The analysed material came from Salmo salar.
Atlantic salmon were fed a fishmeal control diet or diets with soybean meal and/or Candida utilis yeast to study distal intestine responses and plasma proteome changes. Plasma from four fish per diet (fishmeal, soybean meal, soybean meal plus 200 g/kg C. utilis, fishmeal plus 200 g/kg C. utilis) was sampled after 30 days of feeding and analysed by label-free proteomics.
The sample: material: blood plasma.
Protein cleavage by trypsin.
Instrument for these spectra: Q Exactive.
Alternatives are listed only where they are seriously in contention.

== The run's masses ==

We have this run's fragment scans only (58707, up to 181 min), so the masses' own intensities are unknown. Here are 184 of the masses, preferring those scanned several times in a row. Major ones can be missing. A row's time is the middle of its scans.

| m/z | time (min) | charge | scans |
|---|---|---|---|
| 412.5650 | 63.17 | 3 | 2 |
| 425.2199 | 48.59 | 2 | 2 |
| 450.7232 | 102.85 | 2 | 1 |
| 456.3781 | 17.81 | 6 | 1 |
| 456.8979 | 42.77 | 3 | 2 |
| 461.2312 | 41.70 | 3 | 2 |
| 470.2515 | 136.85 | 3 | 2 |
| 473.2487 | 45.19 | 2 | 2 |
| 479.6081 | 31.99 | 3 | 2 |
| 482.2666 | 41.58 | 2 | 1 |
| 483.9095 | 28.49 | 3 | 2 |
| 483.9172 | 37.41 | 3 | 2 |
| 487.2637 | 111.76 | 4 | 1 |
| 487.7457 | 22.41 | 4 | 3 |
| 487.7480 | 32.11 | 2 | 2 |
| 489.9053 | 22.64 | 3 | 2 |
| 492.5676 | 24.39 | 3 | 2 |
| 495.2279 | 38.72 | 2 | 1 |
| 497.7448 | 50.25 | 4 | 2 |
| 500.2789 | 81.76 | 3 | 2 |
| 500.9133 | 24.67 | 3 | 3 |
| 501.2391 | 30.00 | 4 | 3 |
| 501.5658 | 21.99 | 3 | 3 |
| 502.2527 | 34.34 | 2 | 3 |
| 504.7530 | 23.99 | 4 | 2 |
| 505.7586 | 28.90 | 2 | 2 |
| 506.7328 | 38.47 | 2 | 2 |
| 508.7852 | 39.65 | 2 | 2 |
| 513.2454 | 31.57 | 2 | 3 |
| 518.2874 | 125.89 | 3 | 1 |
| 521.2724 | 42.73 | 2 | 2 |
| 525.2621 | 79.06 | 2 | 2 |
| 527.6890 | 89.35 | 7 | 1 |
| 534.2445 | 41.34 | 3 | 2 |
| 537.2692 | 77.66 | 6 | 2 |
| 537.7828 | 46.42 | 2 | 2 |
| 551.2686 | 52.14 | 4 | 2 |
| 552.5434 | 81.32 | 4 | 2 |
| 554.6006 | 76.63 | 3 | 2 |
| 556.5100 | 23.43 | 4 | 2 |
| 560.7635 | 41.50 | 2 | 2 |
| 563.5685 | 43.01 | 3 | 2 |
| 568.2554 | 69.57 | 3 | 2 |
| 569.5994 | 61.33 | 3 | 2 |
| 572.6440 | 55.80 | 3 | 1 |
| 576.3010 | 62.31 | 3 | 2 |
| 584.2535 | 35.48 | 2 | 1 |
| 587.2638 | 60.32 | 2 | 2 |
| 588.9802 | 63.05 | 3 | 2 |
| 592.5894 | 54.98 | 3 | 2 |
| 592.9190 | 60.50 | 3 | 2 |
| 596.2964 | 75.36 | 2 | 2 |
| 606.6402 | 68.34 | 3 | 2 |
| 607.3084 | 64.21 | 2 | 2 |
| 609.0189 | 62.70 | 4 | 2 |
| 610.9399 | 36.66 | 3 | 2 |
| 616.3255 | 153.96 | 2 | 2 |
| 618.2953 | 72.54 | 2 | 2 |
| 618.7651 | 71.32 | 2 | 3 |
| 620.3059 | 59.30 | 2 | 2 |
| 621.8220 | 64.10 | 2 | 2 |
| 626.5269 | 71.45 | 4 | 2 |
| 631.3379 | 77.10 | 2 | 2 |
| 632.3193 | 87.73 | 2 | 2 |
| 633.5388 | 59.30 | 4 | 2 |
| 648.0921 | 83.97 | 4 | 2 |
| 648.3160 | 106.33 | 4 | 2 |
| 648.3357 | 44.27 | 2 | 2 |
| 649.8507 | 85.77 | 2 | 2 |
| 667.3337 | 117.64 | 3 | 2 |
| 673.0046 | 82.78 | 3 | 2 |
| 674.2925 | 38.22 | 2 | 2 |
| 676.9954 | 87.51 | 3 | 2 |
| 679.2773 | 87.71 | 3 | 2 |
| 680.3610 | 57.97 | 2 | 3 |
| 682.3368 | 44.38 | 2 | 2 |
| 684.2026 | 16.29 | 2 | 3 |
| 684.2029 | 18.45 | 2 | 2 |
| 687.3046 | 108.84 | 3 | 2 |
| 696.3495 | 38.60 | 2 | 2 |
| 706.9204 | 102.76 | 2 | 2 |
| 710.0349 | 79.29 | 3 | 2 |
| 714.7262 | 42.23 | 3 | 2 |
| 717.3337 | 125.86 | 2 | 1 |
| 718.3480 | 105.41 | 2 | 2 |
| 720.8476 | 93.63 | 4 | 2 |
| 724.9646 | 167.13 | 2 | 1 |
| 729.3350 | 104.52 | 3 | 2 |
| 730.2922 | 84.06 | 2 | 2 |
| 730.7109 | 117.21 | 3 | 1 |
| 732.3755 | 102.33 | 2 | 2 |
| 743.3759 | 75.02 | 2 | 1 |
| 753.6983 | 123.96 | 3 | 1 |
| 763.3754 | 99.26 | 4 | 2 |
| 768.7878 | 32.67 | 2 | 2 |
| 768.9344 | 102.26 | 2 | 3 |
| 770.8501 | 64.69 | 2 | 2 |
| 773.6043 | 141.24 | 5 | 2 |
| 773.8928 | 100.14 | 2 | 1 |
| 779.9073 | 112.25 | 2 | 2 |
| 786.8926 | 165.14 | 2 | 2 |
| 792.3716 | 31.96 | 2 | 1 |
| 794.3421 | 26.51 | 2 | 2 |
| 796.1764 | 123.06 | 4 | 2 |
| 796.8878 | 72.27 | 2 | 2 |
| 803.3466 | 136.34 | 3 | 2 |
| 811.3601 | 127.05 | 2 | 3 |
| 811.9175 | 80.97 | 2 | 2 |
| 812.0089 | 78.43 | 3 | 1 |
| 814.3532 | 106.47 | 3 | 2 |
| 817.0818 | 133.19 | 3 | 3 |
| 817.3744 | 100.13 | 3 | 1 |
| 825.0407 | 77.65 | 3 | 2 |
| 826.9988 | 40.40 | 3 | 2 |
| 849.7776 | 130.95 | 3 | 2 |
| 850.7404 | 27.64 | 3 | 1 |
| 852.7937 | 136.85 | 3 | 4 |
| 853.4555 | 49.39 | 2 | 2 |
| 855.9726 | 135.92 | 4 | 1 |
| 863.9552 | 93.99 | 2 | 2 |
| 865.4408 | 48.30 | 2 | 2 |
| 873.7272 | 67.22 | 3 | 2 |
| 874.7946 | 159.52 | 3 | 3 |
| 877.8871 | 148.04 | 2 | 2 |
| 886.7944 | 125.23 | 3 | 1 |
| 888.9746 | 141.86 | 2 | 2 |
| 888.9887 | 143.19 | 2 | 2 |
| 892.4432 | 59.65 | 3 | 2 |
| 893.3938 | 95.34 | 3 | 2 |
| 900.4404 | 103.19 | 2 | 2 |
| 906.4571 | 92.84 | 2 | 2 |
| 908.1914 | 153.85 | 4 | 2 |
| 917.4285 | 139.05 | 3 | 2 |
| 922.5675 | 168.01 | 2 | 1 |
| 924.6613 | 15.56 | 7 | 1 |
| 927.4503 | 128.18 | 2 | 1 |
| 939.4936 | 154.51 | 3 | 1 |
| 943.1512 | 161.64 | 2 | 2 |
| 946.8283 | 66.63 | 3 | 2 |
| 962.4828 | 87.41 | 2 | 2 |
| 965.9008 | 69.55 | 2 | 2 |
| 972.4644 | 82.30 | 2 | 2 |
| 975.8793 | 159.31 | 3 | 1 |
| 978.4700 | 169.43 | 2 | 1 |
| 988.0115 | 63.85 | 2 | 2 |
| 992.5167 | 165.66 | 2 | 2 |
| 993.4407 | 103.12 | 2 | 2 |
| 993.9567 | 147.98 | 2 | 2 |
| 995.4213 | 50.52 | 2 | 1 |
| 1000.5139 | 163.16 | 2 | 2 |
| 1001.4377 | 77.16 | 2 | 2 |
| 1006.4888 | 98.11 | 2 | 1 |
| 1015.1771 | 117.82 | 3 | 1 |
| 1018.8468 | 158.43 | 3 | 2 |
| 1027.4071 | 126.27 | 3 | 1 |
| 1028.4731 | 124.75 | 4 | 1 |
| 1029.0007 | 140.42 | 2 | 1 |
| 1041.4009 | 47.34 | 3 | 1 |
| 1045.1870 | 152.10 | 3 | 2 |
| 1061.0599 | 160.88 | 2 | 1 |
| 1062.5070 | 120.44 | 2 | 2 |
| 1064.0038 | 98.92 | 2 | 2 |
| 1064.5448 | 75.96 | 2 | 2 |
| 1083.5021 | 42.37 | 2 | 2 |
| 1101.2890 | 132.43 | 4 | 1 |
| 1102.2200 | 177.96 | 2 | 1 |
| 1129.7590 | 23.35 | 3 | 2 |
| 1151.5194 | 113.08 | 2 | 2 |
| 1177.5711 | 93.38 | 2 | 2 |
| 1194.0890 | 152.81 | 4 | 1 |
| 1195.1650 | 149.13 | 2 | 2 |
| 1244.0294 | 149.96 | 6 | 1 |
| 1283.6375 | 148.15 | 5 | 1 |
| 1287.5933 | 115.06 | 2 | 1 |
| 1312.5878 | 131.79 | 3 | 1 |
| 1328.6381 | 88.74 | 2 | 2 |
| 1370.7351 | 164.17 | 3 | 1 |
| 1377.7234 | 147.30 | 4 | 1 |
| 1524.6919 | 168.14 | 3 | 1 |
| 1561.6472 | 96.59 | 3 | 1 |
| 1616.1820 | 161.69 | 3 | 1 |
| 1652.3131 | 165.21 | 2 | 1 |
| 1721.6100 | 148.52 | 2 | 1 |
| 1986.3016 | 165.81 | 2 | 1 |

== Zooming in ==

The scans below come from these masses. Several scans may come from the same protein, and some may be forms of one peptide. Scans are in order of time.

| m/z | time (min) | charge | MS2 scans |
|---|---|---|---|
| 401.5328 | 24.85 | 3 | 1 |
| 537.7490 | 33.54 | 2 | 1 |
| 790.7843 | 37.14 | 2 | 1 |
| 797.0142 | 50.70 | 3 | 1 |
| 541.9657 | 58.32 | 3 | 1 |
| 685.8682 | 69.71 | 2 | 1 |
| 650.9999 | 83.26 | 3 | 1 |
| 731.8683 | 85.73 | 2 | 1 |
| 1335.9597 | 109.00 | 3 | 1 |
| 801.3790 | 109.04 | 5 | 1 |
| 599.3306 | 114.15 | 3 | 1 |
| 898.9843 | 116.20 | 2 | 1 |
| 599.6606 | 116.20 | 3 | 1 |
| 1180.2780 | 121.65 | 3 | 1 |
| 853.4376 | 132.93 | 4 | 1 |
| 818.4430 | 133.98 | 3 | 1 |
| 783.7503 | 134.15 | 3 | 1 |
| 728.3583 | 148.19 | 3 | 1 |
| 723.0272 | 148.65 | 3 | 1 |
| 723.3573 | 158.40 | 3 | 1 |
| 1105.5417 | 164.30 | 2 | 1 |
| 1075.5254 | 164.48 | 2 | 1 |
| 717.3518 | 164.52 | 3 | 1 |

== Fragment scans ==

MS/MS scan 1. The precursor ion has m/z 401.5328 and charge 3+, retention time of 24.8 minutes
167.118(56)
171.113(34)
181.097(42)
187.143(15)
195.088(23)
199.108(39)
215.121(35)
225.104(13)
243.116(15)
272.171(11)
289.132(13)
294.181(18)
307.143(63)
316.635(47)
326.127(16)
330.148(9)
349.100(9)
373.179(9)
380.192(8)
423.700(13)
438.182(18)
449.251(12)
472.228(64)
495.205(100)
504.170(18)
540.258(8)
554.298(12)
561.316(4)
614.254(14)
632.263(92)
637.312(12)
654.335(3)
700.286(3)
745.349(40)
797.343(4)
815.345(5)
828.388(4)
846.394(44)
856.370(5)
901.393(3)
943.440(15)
Peak identities: y2 = 307.143, y3 = 438.182, y4 = 495.205, y5 = 632.263, y5(2+) = 316.635, y6 = 745.349, y6(2+) = 373.179, y7 = 846.394, y7(2+) = 423.700, y8 = 943.440, y8(2+) = 472.228, y2-H2O = 289.132, y7-H2O = 828.388, b2-NH3 = 243.116, b5-NH3 = 554.298, int. PT-CO = 171.113, int. PT-H2O = 181.097, int. HG = 195.088, int. PT = 199.108, int. HGM = 326.127, int. MPT = 330.148, int. GMC[Carbamidomethyl] = 349.100, int. PTIH = 449.251, int. PTIHGM = 637.312
Match: KMPTIHGMC[Carbamidomethyl]K
Confidence: 99%

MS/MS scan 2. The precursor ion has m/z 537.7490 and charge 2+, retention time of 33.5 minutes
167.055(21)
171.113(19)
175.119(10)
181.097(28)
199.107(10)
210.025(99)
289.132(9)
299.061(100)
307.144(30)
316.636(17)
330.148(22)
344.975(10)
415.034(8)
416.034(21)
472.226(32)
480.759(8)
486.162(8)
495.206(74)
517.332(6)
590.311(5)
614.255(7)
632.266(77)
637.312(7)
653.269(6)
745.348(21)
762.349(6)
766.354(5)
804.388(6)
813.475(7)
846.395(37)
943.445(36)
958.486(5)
Against scan 1, the neutral mass is about 128.09 Da lighter. The peaks in common include scan 1's y2, y4, y5, y5(2+), y6, y7, y8 and y8(2+).
Peak identities: y2 = 307.144, y4 = 495.206, y5 = 632.266, y5(2+) = 316.636, y6 = 745.348, y7 = 846.395, y8 = 943.445, y8(2+) = 472.226, b3 = 330.148, b6 = 637.312, y2-H2O = 289.132, int. PT-CO = 171.113, int. PT-H2O = 181.097, int. PT = 199.107, int. HGMC[Carbamidomethyl] = 486.162
Match: MPTIHGMC[Carbamidomethyl]K
Confidence: 99%

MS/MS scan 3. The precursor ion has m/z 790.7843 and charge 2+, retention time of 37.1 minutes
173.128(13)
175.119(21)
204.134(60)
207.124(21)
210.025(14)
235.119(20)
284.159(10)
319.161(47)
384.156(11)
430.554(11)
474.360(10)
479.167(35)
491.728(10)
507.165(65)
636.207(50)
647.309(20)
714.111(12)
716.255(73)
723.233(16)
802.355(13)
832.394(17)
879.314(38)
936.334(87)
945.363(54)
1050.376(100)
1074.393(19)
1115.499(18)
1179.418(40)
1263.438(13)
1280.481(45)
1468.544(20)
Peak identities: y2 = 204.134, y3 = 319.161, y8 = 945.363, b4 = 507.165, b5 = 636.207, b6 = 723.233, a4 = 479.167
Match: C[Pyro-carbamidomethyl]EPHESTC[Carbamidomethyl]YDDGK
Confidence: 35%
Other contenders: something unlisted (prob. 65%)

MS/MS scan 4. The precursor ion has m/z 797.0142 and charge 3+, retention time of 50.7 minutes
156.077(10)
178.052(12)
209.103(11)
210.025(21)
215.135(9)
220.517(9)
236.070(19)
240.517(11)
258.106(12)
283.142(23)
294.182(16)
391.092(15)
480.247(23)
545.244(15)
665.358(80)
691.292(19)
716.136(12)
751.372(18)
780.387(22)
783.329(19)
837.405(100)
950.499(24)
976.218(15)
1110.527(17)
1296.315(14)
Peak identities: y2 = 294.182, y4 = 480.247, y6 = 665.358, y7 = 780.387, y8 = 837.405, y9 = 950.499, y10 = 1110.527, b2 = 258.106, b7-NH3 = 783.329
Match: QEEKGPMMSC[Carbamidomethyl]TC[Carbamidomethyl]LGN[Deamidated]GKGEFK
Confidence: 85%
Other contenders: something unlisted (prob. 15%)

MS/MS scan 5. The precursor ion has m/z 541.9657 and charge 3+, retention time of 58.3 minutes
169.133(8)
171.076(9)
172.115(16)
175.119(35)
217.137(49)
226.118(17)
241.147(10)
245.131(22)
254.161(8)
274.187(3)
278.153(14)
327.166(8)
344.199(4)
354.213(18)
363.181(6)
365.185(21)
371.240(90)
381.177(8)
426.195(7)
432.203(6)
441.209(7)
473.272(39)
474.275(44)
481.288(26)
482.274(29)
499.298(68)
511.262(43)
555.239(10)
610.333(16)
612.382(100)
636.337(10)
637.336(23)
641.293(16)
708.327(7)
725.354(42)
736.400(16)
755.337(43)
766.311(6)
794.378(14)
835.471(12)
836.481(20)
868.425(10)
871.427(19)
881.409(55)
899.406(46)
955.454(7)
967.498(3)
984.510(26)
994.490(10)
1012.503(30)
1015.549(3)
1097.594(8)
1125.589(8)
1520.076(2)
Peak identities: y1 = 175.119, y2 = 274.187, y3 = 371.240, y4 = 499.298, y5 = 612.382, b2 = 254.161, b5 = 511.262, b6 = 610.333, b7 = 725.354, b7(2+) = 363.181, b10 = 1012.503, b11 = 1125.589, y3-NH3 = 354.213, y4-H2O = 481.288, y4-NH3 = 482.274, b7-NH3 = 708.327, b8-H2O = 794.378, b9-H2O = 881.409, b9-H2O(2+) = 441.209, b10-H2O = 994.490, a10 = 984.510, a11 = 1097.594, int. QP = 226.118
Match: RPGAEVDSSLLQPVR
Confidence: 99%

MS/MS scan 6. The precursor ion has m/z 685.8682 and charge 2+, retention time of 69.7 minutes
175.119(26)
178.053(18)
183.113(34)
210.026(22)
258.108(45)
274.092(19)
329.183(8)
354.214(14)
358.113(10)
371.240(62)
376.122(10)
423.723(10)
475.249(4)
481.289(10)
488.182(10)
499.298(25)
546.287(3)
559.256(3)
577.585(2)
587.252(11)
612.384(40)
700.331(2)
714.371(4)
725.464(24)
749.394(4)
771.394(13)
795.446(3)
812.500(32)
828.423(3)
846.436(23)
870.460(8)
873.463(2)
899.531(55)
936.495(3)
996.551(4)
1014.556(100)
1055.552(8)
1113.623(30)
Against scan 5, the neutral mass is about 253.15 Da lighter. The peaks in common include that scan's y1, y3, y4 and y5. Moved by the same mass: scan 5's b5 to 258.108 (b3 here).
Peak identities: y1 = 175.119, y3 = 371.240, y4 = 499.298, y5 = 612.384, y6 = 725.464, y7 = 812.500, y8 = 899.531, y9 = 1014.556, y10 = 1113.623, b3 = 258.108, y3-NH3 = 354.214, y4-H2O = 481.289, y9-H2O = 996.551
Match: GAEVDSSLLQPVR
Confidence: 99%

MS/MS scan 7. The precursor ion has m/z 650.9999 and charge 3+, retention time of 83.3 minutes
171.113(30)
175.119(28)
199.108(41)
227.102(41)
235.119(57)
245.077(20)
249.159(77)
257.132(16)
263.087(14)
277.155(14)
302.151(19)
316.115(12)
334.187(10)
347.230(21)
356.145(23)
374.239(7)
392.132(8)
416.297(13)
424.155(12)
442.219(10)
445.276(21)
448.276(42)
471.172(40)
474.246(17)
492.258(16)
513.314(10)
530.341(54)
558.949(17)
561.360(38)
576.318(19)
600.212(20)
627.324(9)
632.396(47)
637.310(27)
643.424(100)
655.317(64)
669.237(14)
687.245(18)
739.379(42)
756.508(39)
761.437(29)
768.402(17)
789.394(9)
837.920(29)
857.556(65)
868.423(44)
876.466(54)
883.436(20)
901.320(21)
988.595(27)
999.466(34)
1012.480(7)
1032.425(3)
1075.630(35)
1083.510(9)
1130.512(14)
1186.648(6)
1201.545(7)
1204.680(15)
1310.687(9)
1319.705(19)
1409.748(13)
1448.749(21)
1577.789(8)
Peak identities: y1 = 175.119, y3 = 416.297, y4 = 530.341, y5 = 643.424, y6 = 756.508, y7 = 857.556, y8 = 988.595, y9 = 1075.630, y10 = 1204.680, y11 = 1319.705, y12 = 1448.749, y13 = 1577.789, y13(2+) = 789.394, y14(2+) = 837.920, y14(3+) = 558.949, b2 = 277.155, y4-NH3 = 513.314, a2 = 249.159, int. PEE = 356.145, int. PEED = 471.172, int. PEEDE = 600.212, int. PEEDES = 687.245
Match: LYPEEDESMTILNIKR
Confidence: 99%
Probably mixed in: VAMMEYMAQVK, 2+, precursor 650.81. Ions: b2 = 171.113, b3 = 302.151, y3 = 374.239, y4 = 445.276, y5 = 576.318, y6 = 739.379, y7 = 868.423, y8 = 999.466, y10 = 1201.545

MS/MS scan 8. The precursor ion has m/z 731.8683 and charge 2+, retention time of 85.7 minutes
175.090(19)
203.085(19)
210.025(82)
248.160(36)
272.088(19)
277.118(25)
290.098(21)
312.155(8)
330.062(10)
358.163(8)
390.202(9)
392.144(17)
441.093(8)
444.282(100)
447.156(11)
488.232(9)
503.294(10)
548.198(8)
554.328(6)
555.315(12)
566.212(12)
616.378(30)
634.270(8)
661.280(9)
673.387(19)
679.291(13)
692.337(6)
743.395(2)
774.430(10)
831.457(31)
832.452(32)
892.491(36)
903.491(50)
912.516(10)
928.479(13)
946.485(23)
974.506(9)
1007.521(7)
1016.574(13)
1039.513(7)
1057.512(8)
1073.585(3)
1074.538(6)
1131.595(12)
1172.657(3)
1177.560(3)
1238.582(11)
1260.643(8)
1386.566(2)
Peak identities: y4 = 503.294, y5 = 616.378, y7 = 832.452, y8 = 903.491, y9 = 1016.574, y10 = 1131.595, y11 = 1260.643, b2 = 203.085, b4 = 447.156, a2 = 175.090, int. EDI = 358.163
Match: AMEDIATDITLNR
Confidence: 99%

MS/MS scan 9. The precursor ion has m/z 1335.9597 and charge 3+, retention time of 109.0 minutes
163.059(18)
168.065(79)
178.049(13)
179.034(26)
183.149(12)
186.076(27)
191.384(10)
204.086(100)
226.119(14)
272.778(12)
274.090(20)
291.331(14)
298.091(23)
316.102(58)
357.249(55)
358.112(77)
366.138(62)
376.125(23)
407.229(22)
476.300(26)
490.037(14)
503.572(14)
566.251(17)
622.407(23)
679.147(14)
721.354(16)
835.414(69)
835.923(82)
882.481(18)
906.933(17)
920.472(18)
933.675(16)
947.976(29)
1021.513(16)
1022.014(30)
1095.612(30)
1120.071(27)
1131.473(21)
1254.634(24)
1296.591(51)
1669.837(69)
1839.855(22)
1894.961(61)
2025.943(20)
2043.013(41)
Peak identities: y3 = 357.249, y5 = 622.407, y7 = 882.481, y10 = 1095.612, y16 = 1669.837, y16(2+) = 835.414, y19 = 1894.961, y19(2+) = 947.976, y20(2+) = 1021.513, y4-H2O = 476.300, int. GPA = 226.119, y16(2+) 13C = 835.923, y20(2+) 13C = 1022.014
Match: TTGC[Carbamidomethyl]SLSEVVNMDAEGNPVFGPAPGSDAFAAAMEKHPLK isolated at M+3
Confidence: 30%
Other contenders: TTGC[Carbamidomethyl]SLSEVVN[Deamidated]MDAEGNPVFGPAPGSDAFAAAMEKHPLK isolated at M+2 (prob. 15%); TTGC[Carbamidomethyl]SLSEVVNMDAEGN[Deamidated]PVFGPAPGSDAFAAAMEKHPLK isolated at M+2 (prob. 10%); something unlisted (prob. 45%)
The 1 Da shift has two readings: isotope or deamidation.

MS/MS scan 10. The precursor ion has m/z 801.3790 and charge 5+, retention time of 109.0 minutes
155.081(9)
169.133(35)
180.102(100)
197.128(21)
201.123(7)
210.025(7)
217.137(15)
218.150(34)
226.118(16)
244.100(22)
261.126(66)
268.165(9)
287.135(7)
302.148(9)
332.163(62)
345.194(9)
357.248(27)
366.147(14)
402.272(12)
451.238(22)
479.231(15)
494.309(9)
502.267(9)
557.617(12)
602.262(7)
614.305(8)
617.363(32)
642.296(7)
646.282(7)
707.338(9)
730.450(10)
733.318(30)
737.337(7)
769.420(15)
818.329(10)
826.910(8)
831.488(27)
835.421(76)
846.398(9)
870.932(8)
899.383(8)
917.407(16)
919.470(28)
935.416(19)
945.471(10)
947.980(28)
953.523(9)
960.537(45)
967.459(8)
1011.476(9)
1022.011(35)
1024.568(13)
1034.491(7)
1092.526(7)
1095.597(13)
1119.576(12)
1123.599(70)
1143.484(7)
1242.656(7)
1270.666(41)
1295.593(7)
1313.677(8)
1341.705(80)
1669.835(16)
Peak identities: y3 = 357.248, y4 = 494.309, y8 = 953.523, y9 = 1024.568, y10 = 1095.597, y11 = 1242.656, y16 = 1669.835, y16(2+) = 835.421, y17(2+) = 870.932, y18(2+) = 919.470, y19(2+) = 947.980, y22(2+) = 1119.576, b9 = 935.416, b10 = 1034.491, y16-NH3(2+) = 826.910, b6-H2O = 602.262, b8-H2O = 818.329, b9-H2O = 917.407, int. GPA = 226.118, int. FGP = 302.148
Match: TTGC[Carbamidomethyl]SLSEVVNMDAEGNPVFGPAPGSDAFAAAMEKHPLK
Confidence: 90%
Probably mixed in: LM[Oxidation]AFYETISQAIKA, 2+, precursor 801.42. Ions: y2 = 218.150, b2 = 261.126, b3 = 332.163, y4 = 402.272, b4 = 479.231, y6 = 617.363, b5 = 642.296, y7 = 730.450, y9 = 960.537, y10 = 1123.599, y11 = 1270.666, y12 = 1341.705

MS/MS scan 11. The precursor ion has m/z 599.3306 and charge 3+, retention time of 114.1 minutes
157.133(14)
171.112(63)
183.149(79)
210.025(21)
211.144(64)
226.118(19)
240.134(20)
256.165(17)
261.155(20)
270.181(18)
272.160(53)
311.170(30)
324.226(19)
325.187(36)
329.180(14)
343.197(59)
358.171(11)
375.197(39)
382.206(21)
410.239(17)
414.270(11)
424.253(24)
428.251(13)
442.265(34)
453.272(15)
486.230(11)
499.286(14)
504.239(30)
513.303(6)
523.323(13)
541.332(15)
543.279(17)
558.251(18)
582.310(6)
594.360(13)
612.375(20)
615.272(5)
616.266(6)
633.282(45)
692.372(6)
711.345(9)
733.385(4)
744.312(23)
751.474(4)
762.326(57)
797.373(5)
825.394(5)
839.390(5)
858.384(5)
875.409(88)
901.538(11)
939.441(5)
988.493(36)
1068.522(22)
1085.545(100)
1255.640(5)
Peak identities: y2 = 261.155, y3 = 375.197, y4 = 504.239, y5 = 633.282, y6 = 762.326, y7 = 875.409, y8 = 988.493, y9 = 1085.545, y9(2+) = 543.279, y11 = 1255.640, b2 = 171.112, b3 = 270.181, b5 = 428.251, b6 = 541.332, b7 = 612.375, y3-NH3 = 358.171, y4-H2O = 486.230, y5-H2O = 615.272, y6-H2O = 744.312, y7-NH3 = 858.384, y9-NH3 = 1068.522, b5-H2O = 410.239, b6-H2O = 523.323, b7-H2O = 594.360, int. PL-CO = 183.149, int. PL = 211.144, int. ALA = 256.165, int. SAL = 272.160, int. PLL = 324.226, int. SALA = 343.197, int. PLLE = 453.272, int. PLLEE = 582.310
Match: GIVSALAVPLLEEENNK
Confidence: 99%

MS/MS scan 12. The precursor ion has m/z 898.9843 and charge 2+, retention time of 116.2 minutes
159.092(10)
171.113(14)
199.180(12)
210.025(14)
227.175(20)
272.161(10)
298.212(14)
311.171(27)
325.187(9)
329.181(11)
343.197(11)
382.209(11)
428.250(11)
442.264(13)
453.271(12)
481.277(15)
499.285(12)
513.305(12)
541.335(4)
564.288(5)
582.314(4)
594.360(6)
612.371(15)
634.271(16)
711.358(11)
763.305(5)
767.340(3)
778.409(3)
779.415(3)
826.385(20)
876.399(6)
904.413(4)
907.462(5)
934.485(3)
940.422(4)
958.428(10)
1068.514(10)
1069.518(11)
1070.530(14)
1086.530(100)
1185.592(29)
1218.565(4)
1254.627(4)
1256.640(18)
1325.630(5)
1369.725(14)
Against scan 11, the neutral mass is about 0.98 Da heavier. The peaks in common include that scan's b2, b5, b6 and b7. Moved by the same mass: that scan's y5 to 634.271, y6 to 763.305, y7 to 876.399, y9 to 1086.530, y11 to 1256.640.
Peak identities: y5 = 634.271, y6 = 763.305, y7 = 876.399, y9 = 1086.530, y10 = 1185.592, y11 = 1256.640, y12 = 1369.725, b2 = 171.113, b5 = 428.250, b6 = 541.335, b7 = 612.371, y9-H2O = 1068.514, y9-NH3 = 1069.518, b7-H2O = 594.360, int. LL-CO = 199.180, int. LL = 227.175, int. SAL = 272.161, int. SALA = 343.197, int. PLLE = 453.271, int. PLLEE = 582.314, int. PLLEEE = 711.358, y9-NH3 13C = 1070.530
Match: GIVSALAVPLLEEENN[Deamidated]K
Confidence: 65%
Other contenders: GIVSALAVPLLEEEN[Deamidated]NK (prob. 30%)
Too few site-determining ions to place the modification firmly.

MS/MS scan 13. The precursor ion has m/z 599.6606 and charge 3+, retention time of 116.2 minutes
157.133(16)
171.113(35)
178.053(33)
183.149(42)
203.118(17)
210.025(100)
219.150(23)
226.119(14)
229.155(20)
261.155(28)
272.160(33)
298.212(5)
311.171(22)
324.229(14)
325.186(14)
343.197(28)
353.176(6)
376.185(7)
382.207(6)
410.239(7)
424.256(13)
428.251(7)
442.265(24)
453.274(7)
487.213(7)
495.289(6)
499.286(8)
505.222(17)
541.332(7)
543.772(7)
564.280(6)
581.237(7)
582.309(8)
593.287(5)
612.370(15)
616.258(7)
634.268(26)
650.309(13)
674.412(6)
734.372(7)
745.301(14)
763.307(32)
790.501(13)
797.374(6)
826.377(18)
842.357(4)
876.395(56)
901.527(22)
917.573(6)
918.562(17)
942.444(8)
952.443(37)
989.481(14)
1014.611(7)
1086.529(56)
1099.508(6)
Against scan 11, this peptide measures about 0.99 Da heavier. Shared peaks include scan 11's b2, b5, b6, b7 and y2. Shifted by that mass: that scan's y3 to 376.185, y4 to 505.222, y5 to 634.268, y6 to 763.307, y7 to 876.395.
Peak identities: y2 = 261.155, y3 = 376.185, y4 = 505.222, y5 = 634.268, y6 = 763.307, y7 = 876.395, y8 = 989.481, y9 = 1086.529, y9(2+) = 543.772, b2 = 171.113, b5 = 428.251, b6 = 541.332, b7 = 612.370, y4-H2O = 487.213, y5-H2O = 616.258, y6-H2O = 745.301, b5-H2O = 410.239, int. SAL = 272.160, int. PLL = 324.229, int. SALA = 343.197, int. PLLE = 453.274, int. PLLEE = 582.309
Match: GIVSALAVPLLEEEN[Deamidated]NK
Confidence: 90%
Other contenders: GIVSALAVPLLEEENN[Deamidated]K (prob. 5%)
Too few site-determining ions to place the modification firmly.

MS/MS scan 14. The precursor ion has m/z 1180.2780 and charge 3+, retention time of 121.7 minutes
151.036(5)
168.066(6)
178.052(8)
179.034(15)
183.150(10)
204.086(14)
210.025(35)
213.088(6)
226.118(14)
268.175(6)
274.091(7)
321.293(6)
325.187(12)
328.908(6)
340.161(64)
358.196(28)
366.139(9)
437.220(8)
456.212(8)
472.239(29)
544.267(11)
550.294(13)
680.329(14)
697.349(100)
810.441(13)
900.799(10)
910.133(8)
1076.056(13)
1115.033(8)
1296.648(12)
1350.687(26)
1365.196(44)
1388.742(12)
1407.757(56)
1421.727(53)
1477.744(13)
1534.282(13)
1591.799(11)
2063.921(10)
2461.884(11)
Peak identities: y3 = 358.196, y4 = 472.239, y6 = 697.349, y7 = 810.441, y13 = 1388.742, b18(2+) = 1076.056, b23(2+) = 1296.648, b24(2+) = 1365.196, b25(2+) = 1421.727, b27(2+) = 1534.282, y6-NH3 = 680.329, b3-H2O = 325.187, b13-H2O = 1591.799, int. PQ = 226.118, int. PQN = 340.161, int. PQNPL = 550.294
Match: KVN[Deamidated]IQC[Carbamidomethyl]PIEC[Carbamidomethyl]LRPELLADALAEGHIPQNPLE
Confidence: 25%
Other contenders: KVNIQ[Deamidated]C[Carbamidomethyl]PIEC[Carbamidomethyl]LRPELLADALAEGHIPQNPLE (prob. 20%); something unlisted (prob. 55%)
Too few site-determining ions to place the modification firmly.

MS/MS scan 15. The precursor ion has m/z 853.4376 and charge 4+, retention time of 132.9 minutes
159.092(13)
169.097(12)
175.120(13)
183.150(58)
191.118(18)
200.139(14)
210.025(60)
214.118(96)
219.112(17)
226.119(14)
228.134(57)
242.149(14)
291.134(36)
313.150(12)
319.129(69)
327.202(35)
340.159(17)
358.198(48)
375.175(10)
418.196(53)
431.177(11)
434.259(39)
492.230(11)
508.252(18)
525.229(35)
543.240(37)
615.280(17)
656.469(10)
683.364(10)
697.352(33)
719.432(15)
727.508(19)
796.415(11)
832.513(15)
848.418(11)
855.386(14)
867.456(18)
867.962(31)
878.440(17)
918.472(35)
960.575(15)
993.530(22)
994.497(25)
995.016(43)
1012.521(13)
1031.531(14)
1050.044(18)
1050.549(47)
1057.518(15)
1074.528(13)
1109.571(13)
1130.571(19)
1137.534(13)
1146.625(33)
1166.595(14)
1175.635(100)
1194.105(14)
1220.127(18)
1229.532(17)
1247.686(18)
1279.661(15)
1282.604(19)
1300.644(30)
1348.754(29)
Peak identities: y3 = 358.198, y6 = 697.352, b2 = 214.118, b3 = 327.202, b5 = 615.280, b15(2+) = 918.472, b23(2+) = 1300.644, b28(3+) = 1050.549, y22-NH3(2+) = 1220.127, b20-NH3(2+) = 1130.571, int. PQN = 340.159
Match: VNIQC[Carbamidomethyl]PIEC[Carbamidomethyl]LRPELLADALAEGHIPQNPLE isolated at M+1
Confidence: 90%

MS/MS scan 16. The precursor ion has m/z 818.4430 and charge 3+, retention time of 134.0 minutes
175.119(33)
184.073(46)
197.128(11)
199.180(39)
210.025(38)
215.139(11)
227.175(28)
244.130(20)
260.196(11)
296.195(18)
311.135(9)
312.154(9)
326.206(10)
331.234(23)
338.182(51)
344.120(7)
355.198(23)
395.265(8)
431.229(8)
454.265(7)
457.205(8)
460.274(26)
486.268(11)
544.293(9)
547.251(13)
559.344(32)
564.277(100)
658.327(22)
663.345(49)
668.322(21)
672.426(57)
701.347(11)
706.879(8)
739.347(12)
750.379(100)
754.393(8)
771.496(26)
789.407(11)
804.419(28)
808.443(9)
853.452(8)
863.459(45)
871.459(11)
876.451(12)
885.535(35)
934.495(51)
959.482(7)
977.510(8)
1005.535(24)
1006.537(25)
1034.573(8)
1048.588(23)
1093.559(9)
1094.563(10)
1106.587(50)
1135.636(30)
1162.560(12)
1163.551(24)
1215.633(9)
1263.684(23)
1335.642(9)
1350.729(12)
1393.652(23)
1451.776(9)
Peak identities: y2 = 260.196, y3 = 331.234, y4 = 460.274, y5 = 559.344, y6 = 672.426, y7 = 771.496, y8 = 885.535, y9 = 1048.588, y10 = 1135.636, y12 = 1263.684, y13 = 1350.729, y14 = 1451.776, b8-H2O = 701.347, b10-H2O = 871.459
Match: GTSTSATLIGLTSGASYNVIVEALK
Confidence: 99%

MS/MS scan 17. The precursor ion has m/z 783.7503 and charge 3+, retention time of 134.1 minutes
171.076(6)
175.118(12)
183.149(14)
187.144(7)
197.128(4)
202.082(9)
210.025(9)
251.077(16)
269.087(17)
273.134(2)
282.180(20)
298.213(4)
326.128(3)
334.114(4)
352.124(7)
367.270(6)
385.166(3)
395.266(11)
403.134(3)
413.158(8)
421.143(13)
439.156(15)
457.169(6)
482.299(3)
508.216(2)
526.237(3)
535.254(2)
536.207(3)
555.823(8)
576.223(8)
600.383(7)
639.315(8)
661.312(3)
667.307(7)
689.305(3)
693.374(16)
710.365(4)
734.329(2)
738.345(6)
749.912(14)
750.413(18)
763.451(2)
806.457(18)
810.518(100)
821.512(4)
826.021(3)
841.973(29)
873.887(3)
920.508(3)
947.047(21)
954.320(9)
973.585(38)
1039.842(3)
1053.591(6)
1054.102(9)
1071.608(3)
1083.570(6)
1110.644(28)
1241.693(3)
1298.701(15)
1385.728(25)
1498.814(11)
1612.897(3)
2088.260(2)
Peak identities: y1 = 175.118, y5 = 600.383, y7 = 810.518, y8 = 973.585, y9 = 1110.644, y9(2+) = 555.823, y10 = 1241.693, y11 = 1298.701, y12 = 1385.728, y12(2+) = 693.374, y13 = 1498.814, y13(2+) = 749.912, y14(2+) = 806.457, y15(2+) = 841.973, y17(2+) = 947.047, b2 = 269.087, b4 = 457.169, b6 = 667.307, b7 = 738.345, b2-H2O = 251.077, b3-H2O = 352.124, b4-H2O = 439.156, b5-H2O = 536.207, int. PLA = 282.180, int. LAL = 298.213, int. GMH = 326.128, int. PLAL = 395.266, int. SGMH = 413.158, y13(2+) 13C = 750.413
Match: DH[Oxidation]TSPLALISGMHYPLAQLIR
Confidence: 75%
Other contenders: something unlisted (prob. 25%)

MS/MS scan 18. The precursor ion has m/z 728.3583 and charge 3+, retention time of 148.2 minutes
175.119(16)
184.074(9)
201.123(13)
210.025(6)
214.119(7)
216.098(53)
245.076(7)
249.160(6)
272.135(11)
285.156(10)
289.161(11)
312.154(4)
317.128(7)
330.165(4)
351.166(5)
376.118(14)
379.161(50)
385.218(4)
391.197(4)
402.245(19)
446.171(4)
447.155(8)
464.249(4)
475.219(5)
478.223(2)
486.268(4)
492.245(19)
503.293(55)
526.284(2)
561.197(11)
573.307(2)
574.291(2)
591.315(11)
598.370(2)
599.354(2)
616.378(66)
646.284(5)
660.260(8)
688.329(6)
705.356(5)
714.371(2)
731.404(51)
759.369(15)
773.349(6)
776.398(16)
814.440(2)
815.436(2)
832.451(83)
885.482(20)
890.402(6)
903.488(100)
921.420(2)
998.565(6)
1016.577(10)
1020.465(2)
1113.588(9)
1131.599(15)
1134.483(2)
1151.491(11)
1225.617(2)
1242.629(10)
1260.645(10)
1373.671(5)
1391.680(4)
Compared with scan 8, the neutral mass is about 720.33 Da heavier. Shared peaks include that scan's y4, y5, y7, y8, y9, y10 and y11.
Peak identities: y1 = 175.119, y2 = 289.161, y3 = 402.245, y4 = 503.293, y5 = 616.378, y6 = 731.404, y7 = 832.451, y8 = 903.488, y9 = 1016.577, y10 = 1131.599, y11 = 1260.645, b2 = 216.098, b3 = 379.161, b4 = 492.245, b5 = 591.315, b6 = 705.356, b7 = 776.398, y2-NH3 = 272.135, y3-NH3 = 385.218, y4-NH3 = 486.268, y5-H2O = 598.370, y5-NH3 = 599.354, y6-NH3 = 714.371, y7-H2O = 814.440, y8-H2O = 885.482, y9-H2O = 998.565, y10-H2O = 1113.588, y11-H2O = 1242.629, b4-NH3 = 475.219, b5-H2O = 573.307, b5-NH3 = 574.291, b6-NH3 = 688.329, b7-NH3 = 759.369, a3 = 351.166, a4 = 464.249, int. VN = 214.119, int. ED = 245.076, int. VNA = 285.156, int. TDI-H2O = 312.154, int. TDI = 330.165, int. NYI = 391.197
Match: TNYIVNAM[Oxidation]EDIATDITLNR
Confidence: 99%

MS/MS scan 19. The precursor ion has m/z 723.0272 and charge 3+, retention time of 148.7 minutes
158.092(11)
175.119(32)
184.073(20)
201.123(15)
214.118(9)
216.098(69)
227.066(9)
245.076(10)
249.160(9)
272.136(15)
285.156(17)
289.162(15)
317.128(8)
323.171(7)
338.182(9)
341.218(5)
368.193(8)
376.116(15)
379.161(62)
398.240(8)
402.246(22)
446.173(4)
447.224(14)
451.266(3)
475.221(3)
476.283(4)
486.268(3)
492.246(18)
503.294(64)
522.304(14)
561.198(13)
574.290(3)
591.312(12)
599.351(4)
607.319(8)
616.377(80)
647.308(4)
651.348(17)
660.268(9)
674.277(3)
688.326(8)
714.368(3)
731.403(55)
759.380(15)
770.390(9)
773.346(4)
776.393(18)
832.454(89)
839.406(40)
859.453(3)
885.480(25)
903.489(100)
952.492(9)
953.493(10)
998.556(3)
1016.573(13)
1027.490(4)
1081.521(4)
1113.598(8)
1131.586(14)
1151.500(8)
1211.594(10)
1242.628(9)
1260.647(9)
Against scan 18, the neutral mass is about 15.99 Da lighter. Shared peaks include that scan's y3, y4, y5, y6, y7, y8, y9 and y11.
Peak identities: y1 = 175.119, y2 = 289.162, y3 = 402.246, y4 = 503.294, y5 = 616.377, y6 = 731.403, y7 = 832.454, y8 = 903.489, y9 = 1016.573, y11 = 1260.647, b2 = 216.098, b3 = 379.161, b4 = 492.246, b5 = 591.312, b7 = 776.393, b10 = 1151.500, y1-NH3 = 158.092, y2-NH3 = 272.136, y4-NH3 = 486.268, y5-NH3 = 599.351, y8-H2O = 885.480, y9-H2O = 998.556, y10-H2O = 1113.598, y11-H2O = 1242.628, b4-NH3 = 475.221, b5-NH3 = 574.290, b6-NH3 = 688.326, int. VN = 214.118, int. ED-H2O = 227.066, int. ED = 245.076, int. VNA = 285.156, int. NAM = 317.128, int. MED = 376.116, int. IVNA = 398.240, int. NAME = 446.173
Match: TNYIVNAMEDIATDITLNR
Confidence: 99%

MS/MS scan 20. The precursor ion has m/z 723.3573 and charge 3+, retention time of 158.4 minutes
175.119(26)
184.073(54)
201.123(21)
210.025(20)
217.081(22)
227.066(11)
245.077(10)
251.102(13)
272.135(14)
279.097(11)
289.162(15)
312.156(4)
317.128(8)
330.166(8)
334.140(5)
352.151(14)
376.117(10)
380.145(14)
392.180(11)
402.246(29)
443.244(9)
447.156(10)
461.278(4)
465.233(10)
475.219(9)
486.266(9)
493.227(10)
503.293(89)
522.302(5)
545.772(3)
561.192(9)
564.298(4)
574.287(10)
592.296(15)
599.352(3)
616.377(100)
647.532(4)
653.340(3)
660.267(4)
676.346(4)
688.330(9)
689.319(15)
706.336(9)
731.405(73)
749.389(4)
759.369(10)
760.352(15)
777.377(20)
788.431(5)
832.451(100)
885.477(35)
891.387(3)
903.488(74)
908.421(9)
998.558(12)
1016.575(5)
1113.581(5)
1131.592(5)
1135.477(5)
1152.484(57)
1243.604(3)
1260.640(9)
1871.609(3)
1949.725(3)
Compared with scan 19, the neutral mass is about 0.99 Da heavier. The peaks in common include that scan's y3, y4, y5, y6, y7, y8, y9 and y11. Shifted by that mass: that scan's b2 to 217.081, b3 to 380.145, b4 to 493.227, b5 to 592.296, b7 to 777.377.
Peak identities: y1 = 175.119, y2 = 289.162, y3 = 402.246, y4 = 503.293, y5 = 616.377, y6 = 731.405, y7 = 832.451, y8 = 903.488, y9 = 1016.575, y10 = 1131.592, y11 = 1260.640, b2 = 217.081, b3 = 380.145, b4 = 493.227, b5 = 592.296, b6 = 706.336, b7 = 777.377, b8 = 908.421, b10 = 1152.484, y2-NH3 = 272.135, y4-NH3 = 486.266, y5-NH3 = 599.352, y8-H2O = 885.477, y8-H2O(2+) = 443.244, y9-H2O = 998.558, y10-H2O = 1113.581, y11-NH3 = 1243.604, b4-H2O = 475.219, b5-H2O = 574.287, b6-H2O = 688.330, b6-NH3 = 689.319, b7-H2O = 759.369, b7-NH3 = 760.352, b8-NH3 = 891.387, a3 = 352.151, a4 = 465.233, a5 = 564.298, int. ED-H2O = 227.066, int. ED = 245.077, int. N[Deamidated]Y-CO = 251.102, int. N[Deamidated]Y = 279.097, int. TDI-H2O = 312.156, int. NAM = 317.128, int. TDI = 330.166, int. MED = 376.117, int. N[Deamidated]YI = 392.180, int. AMED = 447.156
Match: TN[Deamidated]YIVNAMEDIATDITLNR
Confidence: 98%

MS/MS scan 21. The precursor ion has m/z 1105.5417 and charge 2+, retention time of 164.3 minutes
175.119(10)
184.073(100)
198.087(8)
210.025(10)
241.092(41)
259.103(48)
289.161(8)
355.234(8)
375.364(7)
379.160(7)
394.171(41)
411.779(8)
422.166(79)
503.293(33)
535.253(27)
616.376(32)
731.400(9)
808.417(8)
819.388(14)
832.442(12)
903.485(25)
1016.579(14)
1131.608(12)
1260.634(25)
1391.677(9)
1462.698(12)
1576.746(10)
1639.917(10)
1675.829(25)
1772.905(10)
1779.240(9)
Against scan 19, the neutral mass is about 43.01 Da heavier. Recurring here: scan 19's y2, y4, y5, y6, y7, y8, y9 and y11. Moved by the same mass: that scan's b2 to 259.103, b3 to 422.166, b4 to 535.253, b7 to 819.388.
Peak identities: y1 = 175.119, y2 = 289.161, y4 = 503.293, y5 = 616.376, y6 = 731.400, y7 = 832.442, y8 = 903.485, y9 = 1016.579, y10 = 1131.608, y11 = 1260.634, y12 = 1391.677, y13 = 1462.698, y14 = 1576.746, y15 = 1675.829, b2 = 259.103, b3 = 422.166, b4 = 535.253, b7 = 819.388, b2-H2O = 241.092, a3 = 394.171
Match: [Carbamyl]-TNYIVNAMEDIATDITLNR
Confidence: 90%

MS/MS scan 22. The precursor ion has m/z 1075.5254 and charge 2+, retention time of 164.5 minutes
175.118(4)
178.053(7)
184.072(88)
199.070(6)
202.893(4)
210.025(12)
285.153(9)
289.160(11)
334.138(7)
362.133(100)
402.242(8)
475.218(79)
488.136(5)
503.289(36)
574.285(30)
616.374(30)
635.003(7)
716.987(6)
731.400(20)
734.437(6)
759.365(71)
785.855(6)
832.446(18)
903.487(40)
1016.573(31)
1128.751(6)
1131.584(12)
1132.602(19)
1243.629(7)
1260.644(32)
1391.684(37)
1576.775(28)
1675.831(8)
Compared with scan 19, the neutral mass is about 17.02 Da lighter. Shared peaks include scan 19's y3, y4, y5, y6, y7, y8, y9 and y11. Moved by the same mass: scan 19's b2 to 199.070, b3 to 362.133, b4 to 475.218, b5 to 574.285, b7 to 759.365.
Peak identities: y1 = 175.118, y2 = 289.160, y3 = 402.242, y4 = 503.289, y5 = 616.374, y6 = 731.400, y7 = 832.446, y8 = 903.487, y9 = 1016.573, y10 = 1131.584, y11 = 1260.644, y12 = 1391.684, y14 = 1576.775, y15 = 1675.831, b2 = 199.070, b3 = 362.133, b4 = 475.218, b5 = 574.285, b7 = 759.365, a3 = 334.138, int. VNA = 285.153
Match: TN[Ammonia-loss]YIVNAMEDIATDITLNR
Confidence: 75%
Other contenders: something unlisted (prob. 25%)

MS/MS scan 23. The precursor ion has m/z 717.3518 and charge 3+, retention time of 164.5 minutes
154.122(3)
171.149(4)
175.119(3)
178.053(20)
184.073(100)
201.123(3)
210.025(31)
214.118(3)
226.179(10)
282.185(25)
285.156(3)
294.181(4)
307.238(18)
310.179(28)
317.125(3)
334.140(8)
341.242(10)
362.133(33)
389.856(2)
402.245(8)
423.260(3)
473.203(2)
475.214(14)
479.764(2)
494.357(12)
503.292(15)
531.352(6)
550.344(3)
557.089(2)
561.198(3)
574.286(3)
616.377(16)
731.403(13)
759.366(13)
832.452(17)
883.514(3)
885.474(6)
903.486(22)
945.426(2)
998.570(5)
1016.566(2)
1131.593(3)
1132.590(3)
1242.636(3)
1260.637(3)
Relative to scan 19, the neutral mass is about 17.03 Da lighter. Recurring here: that scan's y3, y4, y5, y6, y7, y8, y9 and y11. Moved by the same mass: that scan's b3 to 362.133, b4 to 475.214, b5 to 574.286, b7 to 759.366.
Peak identities: y1 = 175.119, y3 = 402.245, y4 = 503.292, y5 = 616.377, y6 = 731.403, y7 = 832.452, y8 = 903.486, y9 = 1016.566, y10 = 1131.593, y11 = 1260.637, b3 = 362.133, b4 = 475.214, b5 = 574.286, b7 = 759.366, y8-H2O = 885.474, y9-H2O = 998.570, y11-H2O = 1242.636, a3 = 334.140, int. VNA = 285.156, int. NAM = 317.125, y10 13C = 1132.590
Match: TN[Ammonia-loss]YIVNAMEDIATDITLNR
Confidence: 70%
Other contenders: something unlisted (prob. 30%)

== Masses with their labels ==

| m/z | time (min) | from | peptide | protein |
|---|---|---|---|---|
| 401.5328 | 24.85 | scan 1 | KMPTIHGMC[Carbamidomethyl]K | apobb.1 |
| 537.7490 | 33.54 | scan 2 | MPTIHGMC[Carbamidomethyl]K | apobb.1 |
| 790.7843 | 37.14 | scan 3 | C[Pyro-carbamidomethyl]EPHESTC[Carbamidomethyl]YDDGK (only a guess) | Fibronectin (A0ABM3D8R4), if the peptide is right |
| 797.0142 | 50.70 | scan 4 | QEEKGPMMSC[Carbamidomethyl]TC[Carbamidomethyl]LGN[Deamidated]GKGEFK | Fibronectin (A0ABM3D8R4) |
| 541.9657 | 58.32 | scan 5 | RPGAEVDSSLLQPVR | Fibronectin (A0ABM3D8R4) |
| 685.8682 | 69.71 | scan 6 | GAEVDSSLLQPVR | Fibronectin (A0ABM3D8R4) |
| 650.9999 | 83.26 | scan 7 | LYPEEDESMTILNIKR | apobb.1 |
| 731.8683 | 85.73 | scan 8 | AMEDIATDITLNR | apobb.1 |
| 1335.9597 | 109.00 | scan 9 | TTGC[Carbamidomethyl]SLSEVVNMDAEGNPVFGPAPGSDAFAAAMEKHPLK isolated at M+3 (only a guess) | apobb.1, if the peptide is right |
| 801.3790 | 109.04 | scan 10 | TTGC[Carbamidomethyl]SLSEVVNMDAEGNPVFGPAPGSDAFAAAMEKHPLK | apobb.1 |
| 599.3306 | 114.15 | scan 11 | GIVSALAVPLLEEENNK | apobb.1 |
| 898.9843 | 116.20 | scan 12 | GIVSALAVPLLEEENN[Deamidated]K (site uncertain) | apobb.1 |
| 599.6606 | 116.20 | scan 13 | GIVSALAVPLLEEEN[Deamidated]NK (site uncertain) | apobb.1 |
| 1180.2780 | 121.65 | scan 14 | KVN[Deamidated]IQC[Carbamidomethyl]PIEC[Carbamidomethyl]LRPELLADALAEGHIPQNPLE (only a guess) | Fibronectin (A0ABM3D8R4), if the peptide is right |
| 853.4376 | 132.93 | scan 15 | VNIQC[Carbamidomethyl]PIEC[Carbamidomethyl]LRPELLADALAEGHIPQNPLE isolated at M+1 | Fibronectin (A0ABM3D8R4) |
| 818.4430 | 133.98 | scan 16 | GTSTSATLIGLTSGASYNVIVEALK | Fibronectin (A0ABM3D8R4) |
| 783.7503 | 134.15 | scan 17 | DH[Oxidation]TSPLALISGMHYPLAQLIR (uncertain) | apobb.1, if the peptide is right |
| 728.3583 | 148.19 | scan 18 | TNYIVNAM[Oxidation]EDIATDITLNR | apobb.1 |
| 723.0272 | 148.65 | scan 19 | TNYIVNAMEDIATDITLNR | apobb.1 |
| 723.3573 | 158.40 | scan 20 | TN[Deamidated]YIVNAMEDIATDITLNR | apobb.1 |
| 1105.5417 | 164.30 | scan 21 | [Carbamyl]-TNYIVNAMEDIATDITLNR | apobb.1 |
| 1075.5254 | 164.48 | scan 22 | TN[Ammonia-loss]YIVNAMEDIATDITLNR (uncertain) | apobb.1, if the peptide is right |
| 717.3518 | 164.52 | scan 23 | TN[Ammonia-loss]YIVNAMEDIATDITLNR (uncertain) | apobb.1, if the peptide is right |

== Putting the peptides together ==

- Scans 1, 2, 7, 8, 10, 11, 12, 13, 18, 19, 20 and 21: 7 peptides of Apolipoprotein B-100 isoform X1 (apobb.1, A0A1S3M8X5). These scans cover residues 85-123 and 134-195 of its 3630 residues. Scans 9, 17, 22 and 23 may belong here too.
- Scans 4, 5, 6, 15 and 16: 5 peptides of Fibronectin (LOC100380696, A0ABM3D8R4). These scans cover residues 2255-2279, 2370-2390, 2438-2452 and 2463-2492 of its 2492 residues. Scans 3 and 14 may belong here too.